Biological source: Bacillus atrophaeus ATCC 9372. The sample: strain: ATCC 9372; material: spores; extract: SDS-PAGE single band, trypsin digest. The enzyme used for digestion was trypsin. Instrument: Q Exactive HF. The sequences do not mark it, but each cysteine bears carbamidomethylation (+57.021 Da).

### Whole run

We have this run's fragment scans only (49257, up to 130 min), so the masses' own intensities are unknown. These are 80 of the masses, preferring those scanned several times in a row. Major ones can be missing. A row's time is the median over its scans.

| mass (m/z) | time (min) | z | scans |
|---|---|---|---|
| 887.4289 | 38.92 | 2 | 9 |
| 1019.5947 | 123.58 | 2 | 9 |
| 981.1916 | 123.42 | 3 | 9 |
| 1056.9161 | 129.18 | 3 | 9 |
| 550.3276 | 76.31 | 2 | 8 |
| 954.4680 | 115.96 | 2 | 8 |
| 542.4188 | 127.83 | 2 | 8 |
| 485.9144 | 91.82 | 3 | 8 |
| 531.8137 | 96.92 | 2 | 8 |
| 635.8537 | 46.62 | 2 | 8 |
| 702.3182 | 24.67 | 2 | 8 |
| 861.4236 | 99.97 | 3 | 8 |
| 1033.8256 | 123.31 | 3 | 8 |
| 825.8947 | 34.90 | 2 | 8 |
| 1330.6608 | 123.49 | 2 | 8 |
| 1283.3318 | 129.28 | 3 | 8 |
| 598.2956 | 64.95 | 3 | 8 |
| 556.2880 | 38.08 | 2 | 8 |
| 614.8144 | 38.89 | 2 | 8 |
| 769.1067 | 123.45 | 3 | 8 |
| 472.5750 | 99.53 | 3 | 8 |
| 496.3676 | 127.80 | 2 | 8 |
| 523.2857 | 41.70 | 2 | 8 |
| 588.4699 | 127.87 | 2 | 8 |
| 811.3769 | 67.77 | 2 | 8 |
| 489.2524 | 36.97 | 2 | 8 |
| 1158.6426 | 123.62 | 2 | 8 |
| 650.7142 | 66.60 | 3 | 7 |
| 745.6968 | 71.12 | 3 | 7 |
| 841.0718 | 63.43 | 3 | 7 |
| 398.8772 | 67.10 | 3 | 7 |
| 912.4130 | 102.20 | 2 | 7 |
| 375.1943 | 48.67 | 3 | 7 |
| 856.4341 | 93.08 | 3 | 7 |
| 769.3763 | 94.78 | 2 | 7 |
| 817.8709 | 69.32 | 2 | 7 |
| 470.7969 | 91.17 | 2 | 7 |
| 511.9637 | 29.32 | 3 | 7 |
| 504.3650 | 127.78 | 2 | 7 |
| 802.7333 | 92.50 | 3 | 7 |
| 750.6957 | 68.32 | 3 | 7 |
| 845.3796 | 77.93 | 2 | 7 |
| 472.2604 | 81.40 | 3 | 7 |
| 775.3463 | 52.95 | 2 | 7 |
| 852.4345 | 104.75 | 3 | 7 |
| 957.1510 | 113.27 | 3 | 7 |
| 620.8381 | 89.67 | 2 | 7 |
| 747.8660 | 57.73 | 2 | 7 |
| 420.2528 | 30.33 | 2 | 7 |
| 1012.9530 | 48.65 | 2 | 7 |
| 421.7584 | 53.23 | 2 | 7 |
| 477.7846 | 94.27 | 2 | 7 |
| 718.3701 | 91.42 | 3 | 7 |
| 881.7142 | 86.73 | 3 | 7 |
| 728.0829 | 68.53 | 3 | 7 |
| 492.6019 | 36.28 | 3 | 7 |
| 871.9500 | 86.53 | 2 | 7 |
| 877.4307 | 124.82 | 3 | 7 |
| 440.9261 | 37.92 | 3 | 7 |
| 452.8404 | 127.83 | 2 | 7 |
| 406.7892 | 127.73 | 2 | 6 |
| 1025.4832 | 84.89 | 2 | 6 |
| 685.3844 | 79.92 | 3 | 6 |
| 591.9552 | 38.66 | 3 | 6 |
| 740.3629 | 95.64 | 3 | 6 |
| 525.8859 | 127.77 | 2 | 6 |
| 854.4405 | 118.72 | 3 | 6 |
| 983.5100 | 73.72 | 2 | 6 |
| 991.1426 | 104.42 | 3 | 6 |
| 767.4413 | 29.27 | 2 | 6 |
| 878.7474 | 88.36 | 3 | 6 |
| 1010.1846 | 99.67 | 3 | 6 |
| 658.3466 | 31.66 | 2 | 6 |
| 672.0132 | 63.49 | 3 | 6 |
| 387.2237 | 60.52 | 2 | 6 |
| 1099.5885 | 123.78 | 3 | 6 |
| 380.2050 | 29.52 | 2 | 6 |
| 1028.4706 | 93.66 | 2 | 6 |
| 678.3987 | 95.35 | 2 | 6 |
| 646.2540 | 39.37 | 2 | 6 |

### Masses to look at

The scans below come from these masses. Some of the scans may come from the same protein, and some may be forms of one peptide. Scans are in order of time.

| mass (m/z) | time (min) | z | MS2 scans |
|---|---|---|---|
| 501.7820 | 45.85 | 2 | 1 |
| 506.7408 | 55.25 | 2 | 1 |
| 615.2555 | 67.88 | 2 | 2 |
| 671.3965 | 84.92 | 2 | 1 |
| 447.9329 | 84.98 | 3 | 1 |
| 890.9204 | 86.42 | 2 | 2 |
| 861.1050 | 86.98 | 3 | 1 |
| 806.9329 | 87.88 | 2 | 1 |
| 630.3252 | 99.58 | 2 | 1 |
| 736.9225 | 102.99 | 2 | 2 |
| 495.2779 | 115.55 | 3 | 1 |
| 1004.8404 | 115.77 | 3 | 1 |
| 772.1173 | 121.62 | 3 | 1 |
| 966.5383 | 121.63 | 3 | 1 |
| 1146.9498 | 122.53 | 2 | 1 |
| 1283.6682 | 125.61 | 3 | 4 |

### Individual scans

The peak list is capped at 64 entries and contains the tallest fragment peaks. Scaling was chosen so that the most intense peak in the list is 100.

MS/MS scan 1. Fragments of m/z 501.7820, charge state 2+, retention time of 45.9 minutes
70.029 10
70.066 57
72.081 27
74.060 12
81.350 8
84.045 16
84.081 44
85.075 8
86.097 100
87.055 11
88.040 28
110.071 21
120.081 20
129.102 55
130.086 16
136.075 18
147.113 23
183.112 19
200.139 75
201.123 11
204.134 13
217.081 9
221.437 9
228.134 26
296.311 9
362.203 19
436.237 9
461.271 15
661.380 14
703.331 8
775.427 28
Peak annotations: 147.113 (y1 +K), 362.203 (y3 +TN), 461.271 (y4 +V), 661.380 (y6 +SI), 775.427 (y7 +N), 228.134 (b2 +NL), 129.102 (y1-H2O), 130.086 (y1-NH3), 87.055 (a1), 200.139 (a2), 183.112 (int(SI-H2O)), 201.123 (int(SI)), 72.081 (imm. V), 74.060 (imm. T), 84.081 (imm. K-NH3), 86.097 (imm. L/I)
Match: NLNSIVTNK - 99%

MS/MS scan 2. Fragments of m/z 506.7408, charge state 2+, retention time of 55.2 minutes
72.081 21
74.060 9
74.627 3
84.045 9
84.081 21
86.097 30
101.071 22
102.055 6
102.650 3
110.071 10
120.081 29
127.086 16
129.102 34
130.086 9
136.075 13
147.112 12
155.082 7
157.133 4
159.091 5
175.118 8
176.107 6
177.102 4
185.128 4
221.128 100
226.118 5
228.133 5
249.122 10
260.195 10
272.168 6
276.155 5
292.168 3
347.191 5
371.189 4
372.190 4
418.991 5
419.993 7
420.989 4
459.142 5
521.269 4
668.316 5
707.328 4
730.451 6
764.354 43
Peak annotations: 147.112 (y1 +K), 276.155 (y2 +E), 347.191 (y3 +A), 707.328 (y6 +SSW), 764.354 (y7 +G), 249.122 (b2 +TF), 129.102 (y1-H2O), 130.086 (y1-NH3), 74.060 (a1), 221.128 (a2), 84.045 (imm. E-H2O), 84.081 (imm. K-NH3), 102.055 (imm. E), 120.081 (imm. F), 159.091 (imm. W)
Match: TFGSSWAEK - 99%

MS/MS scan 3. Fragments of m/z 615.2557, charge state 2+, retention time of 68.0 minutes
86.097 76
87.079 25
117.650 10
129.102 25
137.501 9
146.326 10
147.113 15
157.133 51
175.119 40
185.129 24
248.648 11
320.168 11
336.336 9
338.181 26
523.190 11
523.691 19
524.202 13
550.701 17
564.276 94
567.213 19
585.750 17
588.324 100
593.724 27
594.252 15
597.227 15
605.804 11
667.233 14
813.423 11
Peak annotations: none made
Match: none found

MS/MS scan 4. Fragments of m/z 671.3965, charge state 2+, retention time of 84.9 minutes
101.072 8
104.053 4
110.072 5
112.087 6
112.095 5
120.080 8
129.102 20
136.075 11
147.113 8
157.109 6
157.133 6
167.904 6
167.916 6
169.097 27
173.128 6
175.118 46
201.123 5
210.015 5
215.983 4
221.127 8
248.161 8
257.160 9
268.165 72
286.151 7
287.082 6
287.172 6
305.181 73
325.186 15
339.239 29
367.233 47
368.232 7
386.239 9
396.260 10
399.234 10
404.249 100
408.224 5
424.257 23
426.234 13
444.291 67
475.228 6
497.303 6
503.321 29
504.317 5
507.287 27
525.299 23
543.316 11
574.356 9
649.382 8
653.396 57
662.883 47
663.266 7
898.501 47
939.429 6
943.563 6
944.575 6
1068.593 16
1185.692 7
Peak annotations: 175.118 (y1 +R), 444.291 (y4 +GLV), 943.563 (y9), 1185.692 (y11 +LE), 399.234 (b3 +RLE), 898.501 (b8), 1068.593 (b10 +GL), 157.109 (y1-H2O), 257.160 (y2-NH3), 662.883 (prec-NH3(2+)), 112.087 (imm. R-NH3)
Match: RLELGITDGLVR - 90%

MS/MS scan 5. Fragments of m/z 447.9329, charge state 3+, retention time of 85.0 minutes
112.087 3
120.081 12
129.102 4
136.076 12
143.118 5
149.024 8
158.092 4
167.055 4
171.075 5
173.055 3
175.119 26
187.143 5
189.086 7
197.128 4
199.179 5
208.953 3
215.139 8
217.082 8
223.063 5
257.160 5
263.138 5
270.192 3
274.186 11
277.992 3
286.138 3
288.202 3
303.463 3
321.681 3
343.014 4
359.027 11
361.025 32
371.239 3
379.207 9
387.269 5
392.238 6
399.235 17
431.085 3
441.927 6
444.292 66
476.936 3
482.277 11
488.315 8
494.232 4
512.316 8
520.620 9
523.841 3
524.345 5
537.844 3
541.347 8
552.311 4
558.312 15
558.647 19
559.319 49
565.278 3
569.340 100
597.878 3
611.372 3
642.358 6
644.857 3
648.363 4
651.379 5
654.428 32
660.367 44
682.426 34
The same neutral mass as scan 4, at another charge and at about the same time. Shared peaks include that scan's b3, y1 and y4.
Peak annotations: 175.119 (y1 +R), 274.186 (y2 +V), 387.269 (y3 +L), 444.292 (y4 +G), 559.319 (y5 +D), 660.367 (y6 +T), 270.192 (b2 +RL), 399.235 (b3 +E), 512.316 (b4 +L), 569.340 (b5 +G), 682.426 (b6 +I), 392.238 (b7(2+) +T), 158.092 (y1-NH3), 257.160 (y2-NH3), 642.358 (y6-H2O), 321.681 (y6-H2O(2+)), 552.311 (b5-NH3), 371.239 (a3), 541.347 (a5), 654.428 (a6), 441.927 (prec-H2O(3+)), 173.055 (int(DG)), 187.143 (int(IT-CO)), 189.086 (int(TD-CO)), 197.128 (int(IT-H2O)), 215.139 (int(IT)), 217.082 (int(TD)), 286.138 (int(DGL)), 112.087 (imm. R-NH3)
Match: RLELGITDGLVR - 99%

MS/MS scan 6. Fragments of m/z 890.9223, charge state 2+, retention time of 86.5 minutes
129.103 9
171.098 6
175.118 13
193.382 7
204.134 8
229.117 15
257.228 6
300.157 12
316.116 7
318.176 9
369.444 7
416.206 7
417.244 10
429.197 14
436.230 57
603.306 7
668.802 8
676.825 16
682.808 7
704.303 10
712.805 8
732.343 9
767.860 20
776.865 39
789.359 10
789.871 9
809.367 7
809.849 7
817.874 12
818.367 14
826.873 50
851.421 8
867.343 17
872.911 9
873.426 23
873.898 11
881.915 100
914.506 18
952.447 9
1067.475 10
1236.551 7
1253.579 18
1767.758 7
Peak annotations: none made
Match: no confident match

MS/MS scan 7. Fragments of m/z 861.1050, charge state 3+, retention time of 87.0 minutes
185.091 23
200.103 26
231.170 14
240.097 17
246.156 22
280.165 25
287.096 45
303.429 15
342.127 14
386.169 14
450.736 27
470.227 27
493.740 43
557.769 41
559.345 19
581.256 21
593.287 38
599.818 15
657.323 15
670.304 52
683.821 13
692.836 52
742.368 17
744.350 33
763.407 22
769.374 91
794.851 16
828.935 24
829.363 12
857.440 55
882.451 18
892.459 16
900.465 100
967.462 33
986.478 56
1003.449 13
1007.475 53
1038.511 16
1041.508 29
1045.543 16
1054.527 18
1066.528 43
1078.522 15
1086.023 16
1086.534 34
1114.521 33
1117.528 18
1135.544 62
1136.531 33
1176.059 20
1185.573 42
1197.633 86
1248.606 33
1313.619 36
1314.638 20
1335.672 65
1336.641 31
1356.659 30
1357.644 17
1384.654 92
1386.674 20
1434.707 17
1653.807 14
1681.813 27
Peak annotations: 231.170 (y2 +VL), 559.345 (y5 +KEA), 900.465 (y8 +PED), 450.736 (y8(2+)), 1197.633 (y11 +PSI), 744.350 (b6), 857.440 (b7 +L), 986.478 (b8 +E), 493.740 (b8(2+)), 1114.521 (b9 +Q), 557.769 (b9(2+)), 1185.573 (b10 +A), 593.287 (b10(2+)), 1313.619 (b11 +Q), 657.323 (b11(2+)), 1384.654 (b12 +A), 692.836 (b12(2+)), 1681.813 (b15 +PSI), 1176.059 (b21(2+)), 882.451 (y8-H2O), 683.821 (b12-H2O(2+)), 1086.534 (a9), 185.091 (int(PS)), 200.103 (int(QA)), 342.127 (int(PED)), 470.227 (int(PEDK)), 670.304 (int(PEDKEA))
Match: LREESELEQAQAPSIPEDKEAVL - 90%

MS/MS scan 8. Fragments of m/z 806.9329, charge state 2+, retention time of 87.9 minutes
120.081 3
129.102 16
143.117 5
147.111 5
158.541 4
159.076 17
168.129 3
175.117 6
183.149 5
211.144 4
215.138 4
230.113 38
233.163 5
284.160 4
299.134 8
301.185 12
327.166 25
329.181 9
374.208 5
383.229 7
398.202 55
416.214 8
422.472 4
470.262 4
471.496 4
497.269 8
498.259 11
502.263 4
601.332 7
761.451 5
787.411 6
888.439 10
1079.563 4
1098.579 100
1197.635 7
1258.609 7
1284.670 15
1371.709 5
Peak annotations: 147.111 (y1 +K), 498.259 (y4 +STY), 888.439 (y7 +YQV), 1098.579 (y9 +PI), 1197.635 (y10 +V), 1284.670 (y11 +S), 159.076 (b2 +TG), 230.113 (b3 +A), 329.181 (b4 +V), 416.214 (b5 +S), 129.102 (y1-H2O), 398.202 (b5-H2O), 497.269 (b6-H2O), 301.185 (a4), 183.149 (int(PI-CO)), 211.144 (int(PI)), 284.160 (int(SVP)), 374.208 (int(PIY)), 383.229 (int(VSVP)), 502.263 (int(PIYQ)), 601.332 (int(PIYQV))
Match: TGAVSVPIYQVSTYK - 99%

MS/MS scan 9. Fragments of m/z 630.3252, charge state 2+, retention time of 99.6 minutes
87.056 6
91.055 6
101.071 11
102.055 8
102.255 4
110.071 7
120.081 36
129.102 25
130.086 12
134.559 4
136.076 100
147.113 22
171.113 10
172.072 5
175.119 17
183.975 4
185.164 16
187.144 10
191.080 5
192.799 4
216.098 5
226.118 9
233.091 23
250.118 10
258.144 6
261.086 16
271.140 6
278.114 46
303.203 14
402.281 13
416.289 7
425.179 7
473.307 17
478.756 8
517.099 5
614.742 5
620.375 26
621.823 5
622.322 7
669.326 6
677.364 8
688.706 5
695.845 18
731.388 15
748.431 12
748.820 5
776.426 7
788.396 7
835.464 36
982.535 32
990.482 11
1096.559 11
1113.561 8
Peak annotations: 147.113 (y1 +K), 303.203 (y3 +GV), 416.289 (y4 +L), 473.307 (y5 +G), 620.375 (y6 +F), 748.431 (y7 +Q), 835.464 (y8 +S), 982.535 (y9 +F), 1096.559 (y10 +N), 278.114 (b2 +YN), 425.179 (b3 +F), 129.102 (y1-H2O), 130.086 (y1-NH3), 261.086 (b2-NH3), 250.118 (a2), 171.113 (int(GL)), 216.098 (int(SQ)), 87.056 (imm. N), 101.071 (imm. Q), 120.081 (imm. F), 136.076 (imm. Y)
Match: YNFSQFGLGVK - 99%

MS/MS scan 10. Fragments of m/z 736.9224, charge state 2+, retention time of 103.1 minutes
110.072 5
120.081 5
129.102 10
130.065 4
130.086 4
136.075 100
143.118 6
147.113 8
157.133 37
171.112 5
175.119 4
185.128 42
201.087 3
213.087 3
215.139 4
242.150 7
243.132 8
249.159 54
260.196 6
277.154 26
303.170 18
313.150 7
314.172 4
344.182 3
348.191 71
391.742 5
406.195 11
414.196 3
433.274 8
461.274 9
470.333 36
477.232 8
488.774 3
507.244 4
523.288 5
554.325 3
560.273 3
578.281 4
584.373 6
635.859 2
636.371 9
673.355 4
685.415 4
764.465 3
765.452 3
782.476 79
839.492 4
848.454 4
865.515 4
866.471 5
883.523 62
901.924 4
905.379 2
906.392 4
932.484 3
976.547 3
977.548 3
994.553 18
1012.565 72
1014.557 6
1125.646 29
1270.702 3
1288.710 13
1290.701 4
Peak annotations: 147.113 (y1 +K), 260.196 (y2 +L), 470.333 (y4 +PL), 584.373 (y5 +N), 782.476 (y7 +PT), 391.742 (y7(2+)), 883.523 (y8 +T), 1012.565 (y9 +E), 1125.646 (y10 +I), 1288.710 (y11 +Y), 185.128 (b2 +AI), 348.191 (b3 +Y), 461.274 (b4 +I), 129.102 (y1-H2O), 130.086 (y1-NH3), 764.465 (y7-H2O), 765.452 (y7-NH3), 865.515 (y8-H2O), 994.553 (y9-H2O), 554.325 (y10-H2O(2+)), 1270.702 (y11-H2O), 635.859 (y11-H2O(2+)), 673.355 (b6-H2O), 157.133 (a2), 215.139 (int(IE-CO)), 243.132 (int(IE)), 249.159 (int(IY-CO)), 277.154 (int(IY)), 313.150 (int(PTN)), 344.182 (int(IET)), 406.195 (int(YIE)), 414.196 (int(TPTN)), 507.244 (int(YIET)), 523.288 (int(PTNPL)), 636.371 (int(PTNPLL)), 136.075 (imm. Y)
Match: AIYIETPTNPLLK - 99%

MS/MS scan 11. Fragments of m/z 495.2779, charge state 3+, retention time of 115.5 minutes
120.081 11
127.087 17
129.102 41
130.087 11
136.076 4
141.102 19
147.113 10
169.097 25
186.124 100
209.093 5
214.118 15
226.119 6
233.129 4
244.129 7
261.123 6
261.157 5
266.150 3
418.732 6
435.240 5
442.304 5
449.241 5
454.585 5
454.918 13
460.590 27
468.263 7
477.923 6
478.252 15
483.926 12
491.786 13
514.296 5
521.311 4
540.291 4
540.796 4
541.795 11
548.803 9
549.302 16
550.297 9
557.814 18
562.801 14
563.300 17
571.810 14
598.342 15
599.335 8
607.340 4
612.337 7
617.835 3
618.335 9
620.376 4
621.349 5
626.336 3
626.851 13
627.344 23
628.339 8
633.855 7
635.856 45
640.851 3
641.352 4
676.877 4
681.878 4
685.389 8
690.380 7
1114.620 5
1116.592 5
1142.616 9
Peak annotations: none made
Match: no reliable match

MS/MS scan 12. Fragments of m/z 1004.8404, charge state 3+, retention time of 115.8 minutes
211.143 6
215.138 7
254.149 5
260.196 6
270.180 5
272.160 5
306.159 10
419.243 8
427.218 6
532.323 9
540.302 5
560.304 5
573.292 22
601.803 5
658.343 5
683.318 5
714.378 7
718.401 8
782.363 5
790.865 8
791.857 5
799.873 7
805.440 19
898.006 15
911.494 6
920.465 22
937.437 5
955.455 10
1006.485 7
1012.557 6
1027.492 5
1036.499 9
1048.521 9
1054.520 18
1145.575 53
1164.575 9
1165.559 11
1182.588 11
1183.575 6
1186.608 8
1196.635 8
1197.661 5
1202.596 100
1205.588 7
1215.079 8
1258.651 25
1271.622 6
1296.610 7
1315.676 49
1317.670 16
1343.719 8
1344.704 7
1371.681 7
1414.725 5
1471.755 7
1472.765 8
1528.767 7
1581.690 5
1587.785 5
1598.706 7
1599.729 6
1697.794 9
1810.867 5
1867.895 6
Peak annotations: 306.159 (y2 +MR), 419.243 (y3 +L), 532.323 (y4 +L), 718.401 (y5 +W), 805.440 (y6 +S), 920.465 (y7 +D), 1048.521 (y8 +Q), 1145.575 (y9 +P), 573.292 (y9(2+)), 1202.596 (y10 +G), 601.803 (y10(2+)), 1315.676 (y11 +L), 658.343 (y11(2+)), 1414.725 (y12 +V), 1471.755 (y13 +G), 1528.767 (y14 +G), 955.455 (b8), 1054.520 (b9 +V), 1182.588 (b10 +Q), 1296.610 (b11 +N), 799.873 (b15(2+)), 1697.794 (b16 +V), 1810.867 (b17 +L), 1867.895 (b18 +G), 937.437 (b8-H2O), 1036.499 (b9-H2O), 1164.575 (b10-H2O), 1165.559 (b10-NH3), 683.318 (b12-H2O(2+)), 1581.690 (b15-NH3), 790.865 (b15-H2O(2+)), 215.138 (a2), 272.160 (a3), 270.180 (int(GVL)), 1472.765 (y13 isotope)
Match: ELGEELHFVQNSTGGVLGPQDSWLLMR - 90%

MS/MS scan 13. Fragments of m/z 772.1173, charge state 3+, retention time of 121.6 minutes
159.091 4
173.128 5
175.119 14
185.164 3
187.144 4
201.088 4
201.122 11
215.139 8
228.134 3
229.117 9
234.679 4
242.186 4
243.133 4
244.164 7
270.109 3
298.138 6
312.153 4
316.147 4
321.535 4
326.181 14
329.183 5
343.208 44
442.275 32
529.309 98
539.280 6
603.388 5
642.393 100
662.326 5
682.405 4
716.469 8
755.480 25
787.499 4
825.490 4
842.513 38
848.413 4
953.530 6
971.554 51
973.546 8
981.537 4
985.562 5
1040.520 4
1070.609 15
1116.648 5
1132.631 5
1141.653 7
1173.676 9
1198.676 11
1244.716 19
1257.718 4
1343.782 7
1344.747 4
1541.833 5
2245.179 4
Peak annotations: 175.119 (y1 +R), 343.208 (y3 +PA), 442.275 (y4 +V), 529.309 (y5 +S), 642.393 (y6 +I), 755.480 (y7 +L), 842.513 (y8 +S), 971.554 (y9 +E), 1070.609 (y10 +V), 1141.653 (y11 +A), 1198.676 (y12 +G), 242.186 (b2 +LK), 603.388 (b5 +LFT), 716.469 (b6 +I), 787.499 (b7 +A), 1116.648 (b10 +ESL), 1173.676 (b11 +G), 1244.716 (b12 +A), 1343.782 (b13 +V), 326.181 (y3-NH3), 825.490 (y8-NH3), 953.530 (y9-H2O), 985.562 (b9-H2O), 1541.833 (b15-H2O), 173.128 (int(SL-CO)), 187.144 (int(TI-CO)), 201.088 (int(AE)), 201.122 (int(SL)), 215.139 (int(TI)), 228.134 (int(GAV)), 229.117 (int(VE)), 298.138 (int(VES-H2O)), 316.147 (int(VES)), 329.183 (int(SLGA))
Match: LKLFTIAESLGAVESLISVPAR - 99%

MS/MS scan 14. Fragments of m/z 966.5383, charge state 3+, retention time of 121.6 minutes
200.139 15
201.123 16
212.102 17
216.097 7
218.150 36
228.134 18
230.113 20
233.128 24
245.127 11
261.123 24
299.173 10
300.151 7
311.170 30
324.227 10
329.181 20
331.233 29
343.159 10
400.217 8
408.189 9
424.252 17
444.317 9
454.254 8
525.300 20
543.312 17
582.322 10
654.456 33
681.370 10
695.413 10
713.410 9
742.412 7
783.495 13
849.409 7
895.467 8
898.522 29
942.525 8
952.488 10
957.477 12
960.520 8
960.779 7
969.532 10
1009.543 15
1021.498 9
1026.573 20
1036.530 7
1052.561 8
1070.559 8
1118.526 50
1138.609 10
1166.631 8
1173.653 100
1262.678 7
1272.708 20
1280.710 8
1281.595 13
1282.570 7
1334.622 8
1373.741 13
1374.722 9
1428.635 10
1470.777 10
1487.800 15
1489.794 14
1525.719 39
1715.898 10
Peak annotations: 218.150 (y2 +AK), 331.233 (y3 +I), 444.317 (y4 +L), 654.456 (y6 +PL), 783.495 (y7 +E), 898.522 (y8 +D), 1026.573 (y9 +Q), 1173.653 (y10 +F), 1272.708 (y11 +V), 1373.741 (y12 +T), 1487.800 (y13 +N), 230.113 (b3 +GAT), 329.181 (b4 +V), 543.312 (b6 +LT), 713.410 (b8 +GL), 942.525 (b10 +QT), 200.139 (y2-H2O), 201.123 (y2-NH3), 1009.543 (y9-NH3), 1470.777 (y13-NH3), 969.532 (y18-H2O(2+)), 212.102 (b3-H2O), 311.170 (b4-H2O), 424.252 (b5-H2O), 525.300 (b6-H2O), 582.322 (b7-H2O), 695.413 (b8-H2O), 1052.561 (b12-H2O), 1166.631 (b13-NH3), 960.520 (prec-H2O(3+)), 216.097 (int(NT)), 228.134 (int(IN)), 299.173 (int(GLQ)), 324.227 (int(PLL)), 400.217 (int(TGLQ))
Match: GATVLTGLQTGAINLNTVFQDEPLLIAK - 99%

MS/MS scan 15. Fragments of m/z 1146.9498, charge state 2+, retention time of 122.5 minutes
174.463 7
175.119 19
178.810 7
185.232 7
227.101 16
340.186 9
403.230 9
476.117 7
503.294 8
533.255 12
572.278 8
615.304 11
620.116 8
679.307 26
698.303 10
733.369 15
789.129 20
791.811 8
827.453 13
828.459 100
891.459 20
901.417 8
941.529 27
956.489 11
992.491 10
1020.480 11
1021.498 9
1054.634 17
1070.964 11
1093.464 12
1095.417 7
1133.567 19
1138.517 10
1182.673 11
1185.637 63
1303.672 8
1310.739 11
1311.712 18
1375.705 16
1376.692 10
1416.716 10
Peak annotations: none made
Match: unassigned

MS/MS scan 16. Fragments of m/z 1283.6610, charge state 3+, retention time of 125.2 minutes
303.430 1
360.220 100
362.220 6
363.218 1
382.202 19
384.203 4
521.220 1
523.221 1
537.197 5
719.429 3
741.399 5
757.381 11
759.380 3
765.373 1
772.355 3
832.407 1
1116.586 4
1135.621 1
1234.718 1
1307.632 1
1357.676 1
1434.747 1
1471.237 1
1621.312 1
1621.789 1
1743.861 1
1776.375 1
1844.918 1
Peak annotations: none made
Match: no peptide assigned

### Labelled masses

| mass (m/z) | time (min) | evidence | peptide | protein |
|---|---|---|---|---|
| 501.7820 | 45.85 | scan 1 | NLNSIVTNK | serine-type D-Ala-D-Ala carboxypeptidase (A0ABM5LZE6) |
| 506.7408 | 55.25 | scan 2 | TFGSSWAEK | Permease IIC component (A0ABM5M2N8) |
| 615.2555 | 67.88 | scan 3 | unknown | - |
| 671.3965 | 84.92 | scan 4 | RLELGITDGLVR | Cystathionine beta-lyase (A0ABN3ZB38) |
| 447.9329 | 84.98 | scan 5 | RLELGITDGLVR | Cystathionine beta-lyase (A0ABN3ZB38) |
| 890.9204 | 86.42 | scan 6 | unknown | - |
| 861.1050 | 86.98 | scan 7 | LREESELEQAQAPSIPEDKEAVL | Permease IIC component (A0ABM5M2N8) |
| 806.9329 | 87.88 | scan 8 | TGAVSVPIYQVSTYK | Cystathionine beta-lyase (A0ABN3ZB38) |
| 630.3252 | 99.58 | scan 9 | YNFSQFGLGVK | serine-type D-Ala-D-Ala carboxypeptidase (A0ABM5LZE6) |
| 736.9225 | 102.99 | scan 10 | AIYIETPTNPLLK | Cystathionine beta-lyase (A0ABN3ZB38) |
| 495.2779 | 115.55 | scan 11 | unknown | - |
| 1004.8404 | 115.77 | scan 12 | ELGEELHFVQNSTGGVLGPQDSWLLMR | Cystathionine beta-lyase (A0ABN3ZB38) |
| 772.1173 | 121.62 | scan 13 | LKLFTIAESLGAVESLISVPAR | Cystathionine beta-lyase (A0ABN3ZB38) |
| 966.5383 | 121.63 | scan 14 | GATVLTGLQTGAINLNTVFQDEPLLIAK | serine-type D-Ala-D-Ala carboxypeptidase (A0ABM5LZE6) |
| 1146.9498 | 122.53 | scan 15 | unknown | - |
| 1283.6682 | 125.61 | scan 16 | unknown | - |

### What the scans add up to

- Scans 1, 9 and 14: 3 peptides of serine-type D-Ala-D-Ala carboxypeptidase (BATR1942_10815, A0ABM5LZE6). These scans cover residues 75-83, 400-427 and 484-494 of its 714 residues.
- Scans 2 and 7: 2 peptides of Permease IIC component (BATR1942_17245, A0ABM5M2N8). These scans cover residues 63-71 and 430-452 of its 452 residues.
- Scans 4, 5, 8, 10, 12 and 13: 5 peptides of Cystathionine beta-lyase (BATR1942_11340, A0ABN3ZB38). These scans cover residues 18-32, 137-149, 214-240, 314-335 and 346-357 of its 379 residues.